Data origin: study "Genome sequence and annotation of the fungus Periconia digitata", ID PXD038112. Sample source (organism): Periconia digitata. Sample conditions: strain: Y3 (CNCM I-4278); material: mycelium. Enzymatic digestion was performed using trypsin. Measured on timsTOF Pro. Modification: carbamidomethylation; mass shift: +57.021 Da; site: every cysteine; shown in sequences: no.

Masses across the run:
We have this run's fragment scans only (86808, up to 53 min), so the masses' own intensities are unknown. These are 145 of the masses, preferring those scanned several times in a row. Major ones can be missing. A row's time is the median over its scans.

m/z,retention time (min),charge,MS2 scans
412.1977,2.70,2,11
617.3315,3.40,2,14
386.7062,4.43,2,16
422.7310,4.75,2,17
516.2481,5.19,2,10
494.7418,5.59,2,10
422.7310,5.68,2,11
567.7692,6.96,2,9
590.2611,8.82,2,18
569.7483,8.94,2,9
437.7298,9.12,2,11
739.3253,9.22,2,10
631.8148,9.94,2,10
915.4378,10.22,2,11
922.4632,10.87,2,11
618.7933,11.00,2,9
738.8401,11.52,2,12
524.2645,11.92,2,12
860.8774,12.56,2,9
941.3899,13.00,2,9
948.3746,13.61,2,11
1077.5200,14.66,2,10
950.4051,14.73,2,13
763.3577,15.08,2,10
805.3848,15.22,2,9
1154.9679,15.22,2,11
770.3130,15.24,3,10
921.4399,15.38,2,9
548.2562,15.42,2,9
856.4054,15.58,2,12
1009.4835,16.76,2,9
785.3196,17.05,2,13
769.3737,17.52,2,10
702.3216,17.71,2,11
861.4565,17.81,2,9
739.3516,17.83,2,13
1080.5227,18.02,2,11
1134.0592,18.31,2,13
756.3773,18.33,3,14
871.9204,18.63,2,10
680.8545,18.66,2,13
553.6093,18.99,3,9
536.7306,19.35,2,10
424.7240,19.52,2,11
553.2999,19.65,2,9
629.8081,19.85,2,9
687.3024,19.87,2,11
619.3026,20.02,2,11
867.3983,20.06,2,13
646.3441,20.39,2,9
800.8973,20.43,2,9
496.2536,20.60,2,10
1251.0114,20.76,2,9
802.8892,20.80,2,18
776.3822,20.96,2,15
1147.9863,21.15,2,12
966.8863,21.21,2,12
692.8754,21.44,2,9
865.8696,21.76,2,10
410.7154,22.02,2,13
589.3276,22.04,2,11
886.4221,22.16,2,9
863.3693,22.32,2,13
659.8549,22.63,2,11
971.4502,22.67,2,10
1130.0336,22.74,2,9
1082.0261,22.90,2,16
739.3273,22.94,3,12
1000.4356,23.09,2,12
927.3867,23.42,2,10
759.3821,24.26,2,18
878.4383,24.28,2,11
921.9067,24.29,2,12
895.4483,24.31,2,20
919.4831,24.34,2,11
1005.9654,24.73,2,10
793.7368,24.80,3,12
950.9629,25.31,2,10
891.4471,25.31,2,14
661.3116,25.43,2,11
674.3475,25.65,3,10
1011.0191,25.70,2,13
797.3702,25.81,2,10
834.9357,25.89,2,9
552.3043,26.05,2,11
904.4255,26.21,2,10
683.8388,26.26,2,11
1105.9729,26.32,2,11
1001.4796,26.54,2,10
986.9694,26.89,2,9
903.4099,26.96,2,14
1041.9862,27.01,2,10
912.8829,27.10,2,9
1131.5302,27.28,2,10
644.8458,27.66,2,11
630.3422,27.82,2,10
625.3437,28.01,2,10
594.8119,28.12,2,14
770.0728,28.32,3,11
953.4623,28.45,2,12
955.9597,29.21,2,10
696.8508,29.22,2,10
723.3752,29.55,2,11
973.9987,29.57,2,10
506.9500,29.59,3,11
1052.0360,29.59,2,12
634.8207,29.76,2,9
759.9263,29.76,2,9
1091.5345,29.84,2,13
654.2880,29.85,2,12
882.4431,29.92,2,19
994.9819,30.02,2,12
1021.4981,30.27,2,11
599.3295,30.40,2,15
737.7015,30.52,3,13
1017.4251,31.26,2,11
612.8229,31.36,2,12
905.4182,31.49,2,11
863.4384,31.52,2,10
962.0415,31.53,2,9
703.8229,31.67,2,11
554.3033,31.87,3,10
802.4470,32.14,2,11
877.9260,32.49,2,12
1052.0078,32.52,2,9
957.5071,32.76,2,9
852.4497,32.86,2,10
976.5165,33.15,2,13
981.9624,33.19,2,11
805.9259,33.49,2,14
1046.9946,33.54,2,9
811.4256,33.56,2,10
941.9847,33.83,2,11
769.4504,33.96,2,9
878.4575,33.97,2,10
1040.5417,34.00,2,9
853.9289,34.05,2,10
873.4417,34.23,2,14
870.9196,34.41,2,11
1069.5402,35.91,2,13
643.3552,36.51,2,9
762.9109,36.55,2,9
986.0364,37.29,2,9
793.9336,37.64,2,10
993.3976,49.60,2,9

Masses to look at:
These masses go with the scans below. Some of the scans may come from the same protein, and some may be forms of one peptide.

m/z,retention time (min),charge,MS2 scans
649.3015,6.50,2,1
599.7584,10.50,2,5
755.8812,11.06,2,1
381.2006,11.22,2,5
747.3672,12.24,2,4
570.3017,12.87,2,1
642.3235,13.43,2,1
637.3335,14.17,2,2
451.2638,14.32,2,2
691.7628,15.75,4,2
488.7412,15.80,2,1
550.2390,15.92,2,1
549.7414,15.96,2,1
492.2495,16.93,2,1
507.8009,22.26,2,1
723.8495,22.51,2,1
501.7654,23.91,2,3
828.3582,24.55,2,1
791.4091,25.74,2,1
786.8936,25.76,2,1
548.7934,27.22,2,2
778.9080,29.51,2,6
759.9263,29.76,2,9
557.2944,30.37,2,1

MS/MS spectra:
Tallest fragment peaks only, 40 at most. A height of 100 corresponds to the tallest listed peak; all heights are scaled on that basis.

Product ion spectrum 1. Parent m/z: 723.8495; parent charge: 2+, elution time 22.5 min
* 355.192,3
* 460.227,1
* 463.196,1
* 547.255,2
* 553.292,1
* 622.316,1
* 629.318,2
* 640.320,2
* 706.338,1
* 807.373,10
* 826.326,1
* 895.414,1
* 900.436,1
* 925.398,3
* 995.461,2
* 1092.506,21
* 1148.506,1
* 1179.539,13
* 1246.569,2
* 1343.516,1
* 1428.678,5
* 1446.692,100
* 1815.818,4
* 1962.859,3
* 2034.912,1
Fragment annotation:
y4 460.227
y5 +S 547.255
y7 +PY 807.373
y9 +TS 995.461
y10 +P 1092.506
y11 +S 1179.539
b4 355.192
b6 +PT 553.292
b7 +S 640.320
b9 +PY 900.436
b7-18 622.316
parent 1446.692
First choice: GPLSPTSPYSPGMR
Match confidence: 0.99
Alternative assignments: none

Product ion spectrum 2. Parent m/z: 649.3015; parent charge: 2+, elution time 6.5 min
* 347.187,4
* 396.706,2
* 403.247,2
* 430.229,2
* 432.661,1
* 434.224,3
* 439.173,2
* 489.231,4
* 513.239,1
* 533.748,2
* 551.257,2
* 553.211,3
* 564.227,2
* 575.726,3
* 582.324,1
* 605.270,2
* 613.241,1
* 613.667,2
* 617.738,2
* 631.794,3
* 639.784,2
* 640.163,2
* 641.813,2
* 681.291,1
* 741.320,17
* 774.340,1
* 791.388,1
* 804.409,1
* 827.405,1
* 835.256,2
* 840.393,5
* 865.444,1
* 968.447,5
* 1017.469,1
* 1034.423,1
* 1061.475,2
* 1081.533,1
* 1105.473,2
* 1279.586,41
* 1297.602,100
Fragment annotation:
y6 741.320
y7 +V 840.393
y8 +Q 968.447
y9 +L 1081.533
b10-18 1105.473
First choice: ESLQVHDGQER
Match confidence: 0.70
Alternative assignments: something unlisted, 0.30

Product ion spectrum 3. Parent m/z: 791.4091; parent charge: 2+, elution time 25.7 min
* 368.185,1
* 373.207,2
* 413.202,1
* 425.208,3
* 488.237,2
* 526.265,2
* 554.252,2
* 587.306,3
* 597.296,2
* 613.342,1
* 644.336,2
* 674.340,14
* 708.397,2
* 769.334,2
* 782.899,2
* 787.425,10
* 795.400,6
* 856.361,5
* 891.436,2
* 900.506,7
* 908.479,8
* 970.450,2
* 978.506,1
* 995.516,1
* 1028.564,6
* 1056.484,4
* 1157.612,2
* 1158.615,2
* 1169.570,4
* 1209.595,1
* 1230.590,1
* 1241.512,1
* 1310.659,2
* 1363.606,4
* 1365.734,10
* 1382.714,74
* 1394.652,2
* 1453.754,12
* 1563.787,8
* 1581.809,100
Fragment annotation:
y4 488.237
y5 +V 587.306
y6 +S 674.340
y7 +I 787.425
y8 +L 900.506
y9 +Q 1028.564
y10 +E 1157.612
y12 +PQ 1382.714
y13 +A 1453.754
b5 425.208
b6 +E 554.252
b8 +QL 795.400
b9 +I 908.479
b10 +S 995.516
b12 +VD 1209.595
b13 +T 1310.659
b9-17 891.436
parent-17(2+) 782.899
parent 1581.809
internal VDTP 413.202
y10 isotope 1158.615
First choice: AGAPQEQLISVDTPR
Match confidence: 0.99
Alternative assignments: none

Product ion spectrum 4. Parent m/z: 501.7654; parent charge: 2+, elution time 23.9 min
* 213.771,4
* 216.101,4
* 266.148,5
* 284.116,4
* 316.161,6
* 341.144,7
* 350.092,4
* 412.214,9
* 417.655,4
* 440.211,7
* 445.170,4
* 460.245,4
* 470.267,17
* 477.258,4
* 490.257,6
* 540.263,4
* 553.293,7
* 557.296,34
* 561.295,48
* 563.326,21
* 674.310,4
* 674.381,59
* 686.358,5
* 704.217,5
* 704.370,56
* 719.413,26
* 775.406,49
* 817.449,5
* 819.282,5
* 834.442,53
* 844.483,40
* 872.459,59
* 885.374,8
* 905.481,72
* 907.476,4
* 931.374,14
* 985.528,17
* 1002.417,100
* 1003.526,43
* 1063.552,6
Fragment annotation:
y4 563.326
y6 +GV 719.413
y7 +D 834.442
y8 +A 905.481
b4 341.144
b5 +V 440.211
b6 +L 553.293
a5 412.214
First choice: PADGVLQFR
Match confidence: 0.99
Alternative assignments: none

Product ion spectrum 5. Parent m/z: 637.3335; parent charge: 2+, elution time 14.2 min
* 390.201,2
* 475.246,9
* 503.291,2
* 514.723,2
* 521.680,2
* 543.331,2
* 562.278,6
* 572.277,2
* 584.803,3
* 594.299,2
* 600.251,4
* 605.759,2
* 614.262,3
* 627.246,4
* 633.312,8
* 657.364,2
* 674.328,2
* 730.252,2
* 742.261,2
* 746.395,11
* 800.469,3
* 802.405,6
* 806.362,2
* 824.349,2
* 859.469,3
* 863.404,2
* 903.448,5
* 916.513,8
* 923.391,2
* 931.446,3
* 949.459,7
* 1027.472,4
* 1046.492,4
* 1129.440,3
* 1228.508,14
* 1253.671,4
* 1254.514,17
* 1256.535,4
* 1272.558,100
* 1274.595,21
Fragment annotation:
y5 475.246
y6 +S 562.278
y7 +A 633.312
y8 +L 746.395
y9 +L 859.469
First choice: AASQGLLASPSSGK
Match confidence: 0.90
Alternative assignments: none

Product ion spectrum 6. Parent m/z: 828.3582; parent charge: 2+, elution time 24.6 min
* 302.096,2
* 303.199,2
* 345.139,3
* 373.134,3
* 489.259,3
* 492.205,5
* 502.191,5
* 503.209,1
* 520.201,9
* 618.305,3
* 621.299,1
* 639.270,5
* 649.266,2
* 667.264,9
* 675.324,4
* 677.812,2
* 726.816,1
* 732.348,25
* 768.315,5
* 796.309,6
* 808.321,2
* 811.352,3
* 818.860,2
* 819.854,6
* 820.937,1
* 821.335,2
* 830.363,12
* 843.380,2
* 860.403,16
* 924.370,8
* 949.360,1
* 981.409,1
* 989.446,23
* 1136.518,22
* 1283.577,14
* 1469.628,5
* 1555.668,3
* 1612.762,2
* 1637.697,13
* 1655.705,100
Fragment annotation:
y3 +GVK 303.199
y5 +GE 489.259
y6 +E 618.305
y7 +G 675.324
y8 +G 732.348
y9 +Q 860.403
y10 +E 989.446
y11 +F 1136.518
y12 +F 1283.577
y13(2+) +A 677.812
y14 +D 1469.628
b3 +GED 302.096
b4 +A 373.134
b5 +F 520.201
b6 +F 667.264
b7 +E 796.309
b8 +Q 924.370
y9-17 843.380
y14-17(2+) 726.816
b5-18 502.191
b6-18 649.266
a4 345.139
a5 492.205
a6 639.270
a7 768.315
parent-17(2+) 819.854
parent 1655.705
First choice: GEDAFFEQGGEGEGVK
Match confidence: 0.99
Alternative assignments: none

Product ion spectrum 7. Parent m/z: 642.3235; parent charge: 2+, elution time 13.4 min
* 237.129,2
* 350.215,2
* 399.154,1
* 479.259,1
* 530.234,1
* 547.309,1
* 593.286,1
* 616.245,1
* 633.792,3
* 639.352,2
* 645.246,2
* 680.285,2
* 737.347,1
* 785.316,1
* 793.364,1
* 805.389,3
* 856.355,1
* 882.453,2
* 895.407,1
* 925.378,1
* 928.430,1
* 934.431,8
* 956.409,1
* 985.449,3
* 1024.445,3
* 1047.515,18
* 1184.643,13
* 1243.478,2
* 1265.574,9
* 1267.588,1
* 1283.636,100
Fragment annotation:
y5 547.309
y7 +EE 805.389
y8 +E 934.431
y9 +I 1047.515
b2 +VH 237.129
b3 +I 350.215
b4 +E 479.259
b6 +EE 737.347
b8 +TG 895.407
b9 +E 1024.445
parent 1283.636
First choice: VHIEEETGELK
Match confidence: 0.99
Alternative assignments: none

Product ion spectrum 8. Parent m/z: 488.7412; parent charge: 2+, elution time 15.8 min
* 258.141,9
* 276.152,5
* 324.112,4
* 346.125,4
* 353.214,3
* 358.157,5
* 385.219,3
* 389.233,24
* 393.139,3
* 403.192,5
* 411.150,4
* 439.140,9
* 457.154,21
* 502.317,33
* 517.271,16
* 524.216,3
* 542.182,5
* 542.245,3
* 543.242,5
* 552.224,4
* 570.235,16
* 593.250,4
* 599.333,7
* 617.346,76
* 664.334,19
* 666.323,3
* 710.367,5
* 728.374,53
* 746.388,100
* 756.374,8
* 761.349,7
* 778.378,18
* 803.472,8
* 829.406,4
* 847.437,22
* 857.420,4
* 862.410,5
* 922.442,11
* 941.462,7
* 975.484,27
Fragment annotation:
y2 +EK 276.152
y3 +L 389.233
y4 +L 502.317
y5 +D 617.346
y6 +E 746.388
y7 +T 847.437
y2-18 258.141
y5-18 599.333
y6-18 728.374
y7-18 829.406
b4-18 457.154
b5-18 570.235
internal EDL 358.157
First choice: ETEDLLEK
Match confidence: 0.99
Alternative assignments: none

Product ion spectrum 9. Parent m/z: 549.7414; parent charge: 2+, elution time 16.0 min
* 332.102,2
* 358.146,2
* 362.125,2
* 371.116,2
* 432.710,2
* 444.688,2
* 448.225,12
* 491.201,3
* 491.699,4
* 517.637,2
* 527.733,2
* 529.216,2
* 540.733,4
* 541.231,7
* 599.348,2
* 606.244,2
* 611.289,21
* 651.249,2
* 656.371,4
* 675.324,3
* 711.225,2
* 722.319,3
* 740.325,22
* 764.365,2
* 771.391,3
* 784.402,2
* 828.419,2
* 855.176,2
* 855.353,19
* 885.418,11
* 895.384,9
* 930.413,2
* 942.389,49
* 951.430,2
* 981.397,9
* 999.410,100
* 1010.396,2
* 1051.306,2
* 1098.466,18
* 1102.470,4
Fragment annotation:
y3 +WSR 448.225
y4 +Y 611.289
y5 +E 740.325
y6 +D 855.353
y7 +S 942.389
y8 +G 999.410
b6 651.249
y5-18 722.319
y8-18 981.397
y8-18(2+) 491.201
y8-17(2+) 491.699
parent-18(2+) 540.733
parent-17(2+) 541.231
parent 1098.466
internal SDE 332.102
First choice: VGSDEYWSR
Match confidence: 0.99
Alternative assignments: none

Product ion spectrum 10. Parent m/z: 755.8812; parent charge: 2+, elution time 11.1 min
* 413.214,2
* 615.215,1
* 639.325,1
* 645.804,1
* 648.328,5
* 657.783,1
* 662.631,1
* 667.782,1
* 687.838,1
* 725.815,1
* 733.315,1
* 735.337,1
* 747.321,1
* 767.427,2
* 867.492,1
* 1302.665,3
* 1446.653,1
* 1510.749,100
Fragment annotation:
y13 1302.665
First choice: HAPLTSVATNGAESR
Match confidence: 0.60
Alternative assignments: something unlisted, 0.40

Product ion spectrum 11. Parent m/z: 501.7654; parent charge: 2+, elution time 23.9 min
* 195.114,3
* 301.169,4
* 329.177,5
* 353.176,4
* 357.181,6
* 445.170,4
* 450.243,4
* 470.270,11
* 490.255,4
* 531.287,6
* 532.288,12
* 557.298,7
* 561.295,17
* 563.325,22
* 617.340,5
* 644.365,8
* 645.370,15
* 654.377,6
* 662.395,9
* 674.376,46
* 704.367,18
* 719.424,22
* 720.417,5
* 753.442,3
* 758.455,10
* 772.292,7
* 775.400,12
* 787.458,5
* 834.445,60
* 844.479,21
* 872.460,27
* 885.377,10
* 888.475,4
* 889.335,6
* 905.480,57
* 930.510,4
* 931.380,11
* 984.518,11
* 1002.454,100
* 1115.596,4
Same precursor as scan 4 and at about the same time. Shared peaks include scan 4's y4, y6, y7 and y8.
Fragment annotation:
y3 +QFR 450.243
y4 +L 563.325
y5 +V 662.395
y6 +G 719.424
y7 +D 834.445
y8 +A 905.480
y5-17 645.370
First choice: PADGVLQFR
Match confidence: 0.99
Alternative assignments: none

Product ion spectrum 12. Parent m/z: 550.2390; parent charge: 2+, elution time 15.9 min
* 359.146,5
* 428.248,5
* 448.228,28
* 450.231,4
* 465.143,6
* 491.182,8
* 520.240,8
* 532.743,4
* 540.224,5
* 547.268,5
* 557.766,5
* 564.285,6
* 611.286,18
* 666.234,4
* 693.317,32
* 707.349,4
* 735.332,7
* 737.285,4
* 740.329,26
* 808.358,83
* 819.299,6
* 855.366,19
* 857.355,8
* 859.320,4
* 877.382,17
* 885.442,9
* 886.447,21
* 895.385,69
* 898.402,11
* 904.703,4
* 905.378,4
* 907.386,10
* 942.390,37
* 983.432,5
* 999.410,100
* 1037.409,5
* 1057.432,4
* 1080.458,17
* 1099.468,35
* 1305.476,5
Fragment annotation:
y3 +WSR 448.228
y4 +Y 611.286
y5 +E 740.329
y6 +D 855.366
y7 +S 942.390
y8 +G 999.410
First choice: VGSDEYWSR picked at isotope +1
Match confidence: 0.99
Alternative assignments: none

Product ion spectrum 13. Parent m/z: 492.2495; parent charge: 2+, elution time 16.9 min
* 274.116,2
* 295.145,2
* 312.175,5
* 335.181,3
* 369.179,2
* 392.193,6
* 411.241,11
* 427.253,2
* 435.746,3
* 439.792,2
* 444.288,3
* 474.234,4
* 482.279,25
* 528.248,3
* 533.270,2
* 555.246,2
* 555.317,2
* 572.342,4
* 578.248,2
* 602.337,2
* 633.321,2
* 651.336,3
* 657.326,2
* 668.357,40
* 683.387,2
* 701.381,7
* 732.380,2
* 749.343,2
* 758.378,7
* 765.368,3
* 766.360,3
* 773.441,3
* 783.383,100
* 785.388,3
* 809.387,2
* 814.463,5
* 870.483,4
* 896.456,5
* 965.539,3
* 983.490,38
Fragment annotation:
y2 +HR 312.175
y3 +V 411.241
y4 +A 482.279
y5 +W 668.357
y6 +D 783.383
y6(2+) 392.193
b7 809.387
y2-17 295.145
y5-17 651.336
y6-18 765.368
y6-17 766.360
b5-18 555.246
parent 983.490
First choice: SLDWAVHR
Match confidence: 0.99
Alternative assignments: none

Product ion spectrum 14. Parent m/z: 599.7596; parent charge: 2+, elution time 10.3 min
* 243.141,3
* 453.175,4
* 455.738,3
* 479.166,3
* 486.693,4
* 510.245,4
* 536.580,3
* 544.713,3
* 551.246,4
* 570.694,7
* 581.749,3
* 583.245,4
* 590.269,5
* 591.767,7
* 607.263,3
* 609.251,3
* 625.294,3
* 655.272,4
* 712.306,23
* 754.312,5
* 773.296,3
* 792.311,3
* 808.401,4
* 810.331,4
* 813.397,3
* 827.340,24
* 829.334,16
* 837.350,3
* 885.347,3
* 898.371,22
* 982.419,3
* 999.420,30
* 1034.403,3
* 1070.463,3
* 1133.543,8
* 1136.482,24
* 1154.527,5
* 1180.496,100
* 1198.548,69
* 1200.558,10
Fragment annotation:
y5 625.294
y6 +S 712.306
y7 +D 827.340
y8 +A 898.371
y9 +T 999.420
y10 +A 1070.463
y5-18 607.263
y7-17 810.331
y9-17 982.419
b8-17 773.296
b10-18 1034.403
First choice: QATADSDTFDK
Match confidence: 0.99
Alternative assignments: none

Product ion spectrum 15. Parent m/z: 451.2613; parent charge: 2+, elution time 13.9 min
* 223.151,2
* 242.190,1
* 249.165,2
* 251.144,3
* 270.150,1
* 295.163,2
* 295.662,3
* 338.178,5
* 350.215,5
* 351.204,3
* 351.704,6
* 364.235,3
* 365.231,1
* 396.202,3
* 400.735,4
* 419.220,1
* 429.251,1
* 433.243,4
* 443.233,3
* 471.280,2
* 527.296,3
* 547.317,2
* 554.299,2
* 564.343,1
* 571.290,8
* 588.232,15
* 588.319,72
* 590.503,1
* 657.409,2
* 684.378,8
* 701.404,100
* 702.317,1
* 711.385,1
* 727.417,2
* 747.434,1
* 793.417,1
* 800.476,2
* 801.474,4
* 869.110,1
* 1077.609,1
Fragment annotation:
y2 +YR 338.178
y4 +HL 588.319
y5 +L 701.404
y5(2+) 351.204
y6 +V 800.476
y6(2+) 400.735
b5 564.343
b6 +Y 727.417
y4-17 571.290
y5-17 684.378
b4-18 433.243
internal VLH 350.215
First choice: TVLHLYR
Match confidence: 0.98
Alternative assignments: none

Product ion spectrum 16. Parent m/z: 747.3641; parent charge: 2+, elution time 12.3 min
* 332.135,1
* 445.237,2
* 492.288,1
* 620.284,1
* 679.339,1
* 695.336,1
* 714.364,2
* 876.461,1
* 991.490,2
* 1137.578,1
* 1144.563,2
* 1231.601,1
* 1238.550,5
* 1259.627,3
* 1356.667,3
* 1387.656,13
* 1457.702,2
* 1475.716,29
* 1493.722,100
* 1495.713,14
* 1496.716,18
Fragment annotation:
y5 445.237
y8 +PTA 714.364
y13 1259.627
y14 +P 1356.667
b3-18 332.135
First choice: HPDPYVAPTAPGGSK
Match confidence: 0.90
Alternative assignments: none

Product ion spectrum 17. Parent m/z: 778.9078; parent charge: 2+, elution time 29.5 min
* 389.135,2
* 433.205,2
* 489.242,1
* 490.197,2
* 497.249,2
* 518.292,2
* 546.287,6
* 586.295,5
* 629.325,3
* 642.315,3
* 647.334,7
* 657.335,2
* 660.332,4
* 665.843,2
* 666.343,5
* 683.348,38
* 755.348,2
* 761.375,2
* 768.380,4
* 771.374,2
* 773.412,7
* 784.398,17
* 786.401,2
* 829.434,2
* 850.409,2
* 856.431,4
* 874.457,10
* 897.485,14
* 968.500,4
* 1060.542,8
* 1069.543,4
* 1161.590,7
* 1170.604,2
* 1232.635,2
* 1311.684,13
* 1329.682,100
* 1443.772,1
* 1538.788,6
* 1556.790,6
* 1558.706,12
Fragment annotation:
y4 489.242
y5 +P 586.295
y6 +P 683.348
y7 +T 784.398
y8 +L 897.485
y9 +Y 1060.542
y10 +T 1161.590
y11 +A 1232.635
y12 +P 1329.682
b6 660.332
b7 +L 773.412
b8 +T 874.457
y12-18 1311.684
b6-18 642.315
internal PATY 433.205
internal PATYL 546.287
internal PATYLT 647.334
First choice: NLPATYLTPPPNMK
Match confidence: 0.99
Alternative assignments: none

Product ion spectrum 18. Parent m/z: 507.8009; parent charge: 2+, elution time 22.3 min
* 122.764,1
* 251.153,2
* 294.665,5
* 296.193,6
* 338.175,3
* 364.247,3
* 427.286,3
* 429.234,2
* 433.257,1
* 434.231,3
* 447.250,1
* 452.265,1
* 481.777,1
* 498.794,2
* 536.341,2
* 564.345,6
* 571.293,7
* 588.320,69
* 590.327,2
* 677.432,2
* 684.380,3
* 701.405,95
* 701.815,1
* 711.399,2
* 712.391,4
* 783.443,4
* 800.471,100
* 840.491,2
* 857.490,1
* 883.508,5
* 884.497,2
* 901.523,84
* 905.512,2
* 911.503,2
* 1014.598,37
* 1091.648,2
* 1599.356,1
Compared with scan 15, the neutral mass is about 113.08 Da heavier. Recurring here: that scan's y2, y4, y5 and y6. Shifted by that mass: scan 15's b5 to 677.432 (b6 here), b6 to 840.491 (b7 here).
Fragment annotation:
y2 +YR 338.175
y4 +HL 588.320
y4(2+) 294.665
y5 +L 701.405
y6 +V 800.471
y7 +T 901.523
b4 427.286
b5 +H 564.345
b6 +L 677.432
b7 +Y 840.491
y3-17 434.231
y4-17 571.293
y5-17 684.380
y6-17 783.443
y7-18 883.508
y7-17 884.497
b3-18 296.193
parent-18(2+) 498.794
parent 1014.598
First choice: LTVLHLYR
Match confidence: 0.99
Alternative assignments: none

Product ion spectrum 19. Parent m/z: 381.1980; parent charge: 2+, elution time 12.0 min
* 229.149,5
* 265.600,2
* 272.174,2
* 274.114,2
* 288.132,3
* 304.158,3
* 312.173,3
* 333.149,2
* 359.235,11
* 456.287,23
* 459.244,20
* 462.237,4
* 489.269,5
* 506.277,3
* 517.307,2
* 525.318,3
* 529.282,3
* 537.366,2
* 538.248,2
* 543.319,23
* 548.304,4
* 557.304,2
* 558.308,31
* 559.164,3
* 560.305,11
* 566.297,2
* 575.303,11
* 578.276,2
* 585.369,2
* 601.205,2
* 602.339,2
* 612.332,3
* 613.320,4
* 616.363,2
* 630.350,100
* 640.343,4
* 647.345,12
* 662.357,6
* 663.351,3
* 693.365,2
Fragment annotation:
y3 +LAR 359.235
y4 +P 456.287
y5 +S 543.319
y6 +S 630.350
y5-18 525.318
y6-17 613.320
First choice: MSSPLAR
Match confidence: 0.70
Alternative assignments: something unlisted, 0.30

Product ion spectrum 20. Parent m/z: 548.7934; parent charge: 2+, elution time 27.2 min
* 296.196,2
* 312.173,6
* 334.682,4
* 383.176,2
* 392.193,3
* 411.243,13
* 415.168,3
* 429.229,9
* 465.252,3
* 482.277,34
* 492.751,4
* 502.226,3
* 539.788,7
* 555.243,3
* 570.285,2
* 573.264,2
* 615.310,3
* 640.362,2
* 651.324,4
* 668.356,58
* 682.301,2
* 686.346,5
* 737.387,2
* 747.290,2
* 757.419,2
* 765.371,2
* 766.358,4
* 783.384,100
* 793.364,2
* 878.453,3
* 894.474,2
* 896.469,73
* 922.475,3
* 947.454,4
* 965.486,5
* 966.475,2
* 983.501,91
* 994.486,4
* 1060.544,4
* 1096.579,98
Compared with scan 13, this peptide measures about 113.09 Da heavier. Recurring here: that scan's y2, y3, y4, y5, y6 and y6(2+). Moved by the same mass: that scan's b7 to 922.475 (b8 here).
Fragment annotation:
y2 +HR 312.173
y3 +V 411.243
y4 +A 482.277
y5 +W 668.356
y5(2+) 334.682
y6 +D 783.384
y6(2+) 392.193
y7 +L 896.469
y8 +S 983.501
b4 429.229
b5 +W 615.310
b6 +A 686.346
b8 +VH 922.475
y4-17 465.252
y5-17 651.324
y6-18 765.371
y6-17 766.358
y7-18 878.453
y8-18 965.486
y8-17 966.475
b3-18 296.196
a8 894.474
parent-18(2+) 539.788
parent 1096.579
internal SLDW 502.226
First choice: LSLDWAVHR
Match confidence: 0.99
Alternative assignments: none

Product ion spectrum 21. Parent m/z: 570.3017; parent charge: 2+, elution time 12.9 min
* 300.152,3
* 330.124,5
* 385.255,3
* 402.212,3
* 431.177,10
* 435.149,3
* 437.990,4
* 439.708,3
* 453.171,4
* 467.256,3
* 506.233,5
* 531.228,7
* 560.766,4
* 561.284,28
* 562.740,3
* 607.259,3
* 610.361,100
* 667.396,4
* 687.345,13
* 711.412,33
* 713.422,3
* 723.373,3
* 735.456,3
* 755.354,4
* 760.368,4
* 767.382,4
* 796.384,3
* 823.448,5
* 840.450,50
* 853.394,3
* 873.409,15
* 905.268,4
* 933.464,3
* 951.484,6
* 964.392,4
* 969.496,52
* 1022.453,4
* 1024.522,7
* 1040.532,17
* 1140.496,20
Fragment annotation:
y3 +PIR 385.255
y5 +PQ 610.361
y6 +T 711.412
y7 +E 840.450
y8 +E 969.496
y9 +A 1040.532
b3 +VAE 300.152
b7 755.354
y8-18 951.484
internal AEET 431.177
First choice: VAEETPQPIR
Match confidence: 0.99
Alternative assignments: none

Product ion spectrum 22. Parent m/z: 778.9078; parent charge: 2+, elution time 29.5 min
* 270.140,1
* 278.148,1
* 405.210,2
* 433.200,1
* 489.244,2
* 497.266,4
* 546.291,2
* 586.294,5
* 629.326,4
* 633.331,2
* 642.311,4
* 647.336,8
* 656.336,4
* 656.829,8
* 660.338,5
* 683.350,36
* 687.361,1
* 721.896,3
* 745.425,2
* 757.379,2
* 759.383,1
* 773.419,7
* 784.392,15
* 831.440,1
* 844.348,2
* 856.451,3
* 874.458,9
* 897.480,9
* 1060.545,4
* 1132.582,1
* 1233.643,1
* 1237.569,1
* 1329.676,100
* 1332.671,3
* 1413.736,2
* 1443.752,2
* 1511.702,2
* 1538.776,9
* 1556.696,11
Same precursor as scan 17 and at about the same time. Shared peaks include scan 17's b8, y4, y5, y6, y7, y8, y9 and y12.
Fragment annotation:
y2 +MK 278.148
y4 +PN 489.244
y5 +P 586.294
y6 +P 683.350
y7 +T 784.392
y8 +L 897.480
y9 +Y 1060.545
y12 +PAT 1329.676
y13(2+) +L 721.896
b5 497.266
b6 +Y 660.338
b7 +L 773.419
b8 +T 874.458
y12-18(2+) 656.336
y12-17(2+) 656.829
b6-18 642.311
b8-18 856.451
internal PAT 270.140
internal PATYL 546.291
internal PATYLT 647.336
First choice: NLPATYLTPPPNMK
Match confidence: 0.99
Alternative assignments: none

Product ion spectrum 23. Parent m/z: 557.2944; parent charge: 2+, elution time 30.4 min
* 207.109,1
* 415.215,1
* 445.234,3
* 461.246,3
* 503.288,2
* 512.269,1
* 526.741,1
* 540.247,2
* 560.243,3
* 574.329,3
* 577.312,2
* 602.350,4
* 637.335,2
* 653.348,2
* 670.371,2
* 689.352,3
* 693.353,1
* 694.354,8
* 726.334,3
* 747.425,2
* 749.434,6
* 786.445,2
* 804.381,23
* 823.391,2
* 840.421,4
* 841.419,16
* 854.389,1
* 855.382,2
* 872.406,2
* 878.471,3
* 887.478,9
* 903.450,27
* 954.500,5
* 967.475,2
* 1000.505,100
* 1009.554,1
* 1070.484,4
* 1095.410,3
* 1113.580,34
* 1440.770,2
Fragment annotation:
y3 +WQK 461.246
y4 +L 574.329
y5 +D 689.352
y6 +D 804.381
y7 +V 903.450
y8 +P 1000.505
b6 653.348
b8 +WQ 967.475
parent 1113.580
internal PVDDLW 726.334
First choice: LPVDDLWQK
Match confidence: 0.99
Alternative assignments: none

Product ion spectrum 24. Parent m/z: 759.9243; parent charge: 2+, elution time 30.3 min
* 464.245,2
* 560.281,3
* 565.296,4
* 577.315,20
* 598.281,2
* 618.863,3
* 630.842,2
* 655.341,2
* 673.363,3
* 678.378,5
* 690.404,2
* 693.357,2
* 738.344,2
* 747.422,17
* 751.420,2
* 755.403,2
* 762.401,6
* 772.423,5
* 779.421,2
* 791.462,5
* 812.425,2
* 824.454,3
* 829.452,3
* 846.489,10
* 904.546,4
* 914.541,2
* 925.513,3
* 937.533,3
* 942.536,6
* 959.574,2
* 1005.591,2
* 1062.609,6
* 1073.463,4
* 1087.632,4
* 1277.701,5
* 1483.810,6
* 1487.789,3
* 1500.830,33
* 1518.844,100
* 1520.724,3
Fragment annotation:
y4 464.245
y5 +T 565.296
y6 +I 678.378
y7 +L 791.462
y8 +L 904.546
y9 +T 1005.591
y10 +G 1062.609
y12 +SQ 1277.701
y12-17(2+) 630.842
b6-17 598.281
b8-17 824.454
b9-17 937.533
parent-17(2+) 751.420
parent 1518.844
First choice: QLSQGTLLITGPYK
Match confidence: 0.99
Alternative assignments: none

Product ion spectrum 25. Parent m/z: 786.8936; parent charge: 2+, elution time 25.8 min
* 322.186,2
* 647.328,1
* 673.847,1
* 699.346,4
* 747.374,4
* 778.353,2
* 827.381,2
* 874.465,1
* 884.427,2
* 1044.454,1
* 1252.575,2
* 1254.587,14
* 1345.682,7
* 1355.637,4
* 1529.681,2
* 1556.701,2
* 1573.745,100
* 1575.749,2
Fragment annotation:
y6 699.346
y12 1345.682
b8 874.465
First choice: NLPATYLTPPPNM[+15.9949]K
Match confidence: 0.60
Alternative assignments: something unlisted, 0.40

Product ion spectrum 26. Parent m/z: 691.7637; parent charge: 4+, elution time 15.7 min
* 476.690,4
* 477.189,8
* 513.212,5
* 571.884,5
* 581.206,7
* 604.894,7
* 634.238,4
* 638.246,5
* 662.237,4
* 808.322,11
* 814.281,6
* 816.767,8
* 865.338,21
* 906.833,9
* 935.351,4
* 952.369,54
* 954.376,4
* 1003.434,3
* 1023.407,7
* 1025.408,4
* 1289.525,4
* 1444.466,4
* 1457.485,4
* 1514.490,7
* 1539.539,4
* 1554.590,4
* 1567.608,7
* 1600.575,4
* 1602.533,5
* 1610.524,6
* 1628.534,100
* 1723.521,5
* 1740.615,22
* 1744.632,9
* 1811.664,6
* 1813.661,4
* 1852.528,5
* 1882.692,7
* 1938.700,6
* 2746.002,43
Fragment annotation: none made
First choice: no reliable match

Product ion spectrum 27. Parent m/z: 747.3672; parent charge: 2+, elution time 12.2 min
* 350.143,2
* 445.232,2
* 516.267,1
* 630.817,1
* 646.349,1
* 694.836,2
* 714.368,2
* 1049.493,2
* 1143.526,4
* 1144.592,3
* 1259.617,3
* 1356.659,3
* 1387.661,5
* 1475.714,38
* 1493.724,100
The same precursor as scan 16 and at about the same time. Shared peaks include scan 16's y5, y8, y13 and y14.
Fragment annotation:
y5 445.232
y6 +A 516.267
y8 +PT 714.368
y12 1144.592
y13 +D 1259.617
y14 +P 1356.659
b3 +HPD 350.143
b10 1049.493
parent 1493.724
First choice: HPDPYVAPTAPGGSK
Match confidence: 0.90
Alternative assignments: none

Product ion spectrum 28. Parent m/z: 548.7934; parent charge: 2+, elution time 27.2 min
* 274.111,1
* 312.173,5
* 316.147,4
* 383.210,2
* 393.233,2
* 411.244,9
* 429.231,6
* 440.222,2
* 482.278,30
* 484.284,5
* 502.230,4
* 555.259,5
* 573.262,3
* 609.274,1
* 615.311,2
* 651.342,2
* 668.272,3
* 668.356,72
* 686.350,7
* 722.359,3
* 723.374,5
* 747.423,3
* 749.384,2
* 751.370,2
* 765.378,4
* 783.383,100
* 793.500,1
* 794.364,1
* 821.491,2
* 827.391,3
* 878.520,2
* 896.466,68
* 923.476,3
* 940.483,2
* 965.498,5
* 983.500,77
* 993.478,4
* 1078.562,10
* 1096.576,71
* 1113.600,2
Same precursor as scan 20 and at about the same time. Shared peaks include that scan's b6, y2, y3, y4, y5, y6, y7 and y8.
Fragment annotation:
y2 +HR 312.173
y3 +V 411.244
y4 +A 482.278
y5 +W 668.356
y6 +D 783.383
y7 +L 896.466
y8 +S 983.500
b4 429.231
b5 +W 615.311
b6 +A 686.350
y3-18 393.233
y5-17 651.342
y6-18 765.378
y7-17(2+) 440.222
y8-18 965.498
parent 1096.576
internal SLD 316.147
First choice: LSLDWAVHR
Match confidence: 0.99
Alternative assignments: none

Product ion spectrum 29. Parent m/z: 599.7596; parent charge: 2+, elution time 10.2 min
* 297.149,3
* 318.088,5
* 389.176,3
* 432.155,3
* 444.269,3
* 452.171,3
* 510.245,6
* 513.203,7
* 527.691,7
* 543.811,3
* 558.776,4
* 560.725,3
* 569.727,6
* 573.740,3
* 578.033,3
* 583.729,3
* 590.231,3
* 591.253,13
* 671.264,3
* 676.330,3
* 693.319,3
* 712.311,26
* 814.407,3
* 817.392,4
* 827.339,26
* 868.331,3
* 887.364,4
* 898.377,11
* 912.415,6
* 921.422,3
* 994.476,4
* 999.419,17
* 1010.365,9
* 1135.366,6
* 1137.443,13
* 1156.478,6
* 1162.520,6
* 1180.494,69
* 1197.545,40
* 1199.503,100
The same precursor as scan 14 and at about the same time. Recurring here: that scan's y6, y7, y8 and y9.
Fragment annotation:
y6 712.311
y7 +D 827.339
y8 +A 898.377
y9 +T 999.419
b7-18 671.264
parent-17(2+) 591.253
First choice: QATADSDTFDK
Match confidence: 0.90
Alternative assignments: none

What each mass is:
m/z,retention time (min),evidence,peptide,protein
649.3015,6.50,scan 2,ESLQVHDGQER (uncertain),"Knr4/Smi1-like domain-containing protein (A0A9W4UFH8), if the peptide is right"
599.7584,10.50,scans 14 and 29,QATADSDTFDK,Knr4/Smi1-like domain-containing protein (A0A9W4UFH8)
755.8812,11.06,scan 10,HAPLTSVATNGAESR (uncertain),"Knr4/Smi1-like domain-containing protein (A0A9W4UFH8), if the peptide is right"
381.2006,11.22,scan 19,MSSPLAR (uncertain),"Knr4/Smi1-like domain-containing protein (A0A9W4UFH8), if the peptide is right"
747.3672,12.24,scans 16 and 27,HPDPYVAPTAPGGSK,NADH dehydrogenase [ubiquinone] 1 beta subcomplex subunit 9 (A0A9W4UMY6)
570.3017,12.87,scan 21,VAEETPQPIR,Knr4/Smi1-like domain-containing protein (A0A9W4UFH8)
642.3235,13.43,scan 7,VHIEEETGELK,Knr4/Smi1-like domain-containing protein (A0A9W4UFH8)
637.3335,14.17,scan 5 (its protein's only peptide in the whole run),AASQGLLASPSSGK,Enoyl-CoA hydratase (A0A9W4XRN3) (rests on one peptide)
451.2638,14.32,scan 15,TVLHLYR,NADH dehydrogenase [ubiquinone] 1 beta subcomplex subunit 9 (A0A9W4UMY6)
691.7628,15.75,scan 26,unassigned,-
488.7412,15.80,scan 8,ETEDLLEK,NADH dehydrogenase [ubiquinone] 1 beta subcomplex subunit 9 (A0A9W4UMY6)
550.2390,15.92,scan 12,VGSDEYWSR picked at isotope +1,60S ribosomal protein L6 (A0A9W4U9M5)
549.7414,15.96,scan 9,VGSDEYWSR,60S ribosomal protein L6 (A0A9W4U9M5)
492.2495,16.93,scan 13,SLDWAVHR,NADH dehydrogenase [ubiquinone] 1 beta subcomplex subunit 9 (A0A9W4UMY6)
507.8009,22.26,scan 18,LTVLHLYR,NADH dehydrogenase [ubiquinone] 1 beta subcomplex subunit 9 (A0A9W4UMY6)
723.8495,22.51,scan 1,GPLSPTSPYSPGMR,Knr4/Smi1-like domain-containing protein (A0A9W4UFH8)
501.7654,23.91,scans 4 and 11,PADGVLQFR,Carboxylesterase type B domain-containing protein (A0A9W4UAM9)
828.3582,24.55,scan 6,GEDAFFEQGGEGEGVK,60S ribosomal protein L6 (A0A9W4U9M5)
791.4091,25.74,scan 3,AGAPQEQLISVDTPR,Knr4/Smi1-like domain-containing protein (A0A9W4UFH8)
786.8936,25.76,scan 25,NLPATYLTPPPNM[+15.9949]K (uncertain),"NADH dehydrogenase [ubiquinone] 1 beta subcomplex subunit 9 (A0A9W4UMY6), if the peptide is right"
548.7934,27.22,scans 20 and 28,LSLDWAVHR,NADH dehydrogenase [ubiquinone] 1 beta subcomplex subunit 9 (A0A9W4UMY6)
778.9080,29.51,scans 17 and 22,NLPATYLTPPPNMK,NADH dehydrogenase [ubiquinone] 1 beta subcomplex subunit 9 (A0A9W4UMY6)
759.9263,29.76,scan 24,QLSQGTLLITGPYK,60S ribosomal protein L6 (A0A9W4U9M5)
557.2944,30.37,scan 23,LPVDDLWQK,Carboxylesterase type B domain-containing protein (A0A9W4UAM9)

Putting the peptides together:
- Scans 1, 3, 7, 14, 21 and 29: 5 peptides of Knr4/Smi1-like domain-containing protein (PDIGIT_LOCUS6396, A0A9W4UFH8). These scans cover residues 80-93, 99-109, 344-354, 453-462 and 471-485 of its 534 residues. Scans 2, 10 and 19 may belong here too.
- Scans 4, 11 and 23: 2 peptides of Carboxylesterase type B domain-containing protein (PDIGIT_LOCUS4511, A0A9W4UAM9). These scans cover residues 80-88 and 339-347 of its 608 residues.
- Scans 6, 9, 12 and 24: 3 peptides of 60S ribosomal protein L6 (PDIGIT_LOCUS3750, A0A9W4U9M5). These scans cover residues 54-67, 101-109 and 117-132 of its 181 residues.
- Scans 8, 13, 15, 16, 17, 18, 20, 22, 27 and 28: 7 peptides of NADH dehydrogenase [ubiquinone] 1 beta subcomplex subunit 9 (PDIGIT_LOCUS12071, A0A9W4UMY6). These scans cover residues 5-12, 17-25, 57-64, 67-81 and 85-98 of its 99 residues. Scan 25 may belong here too.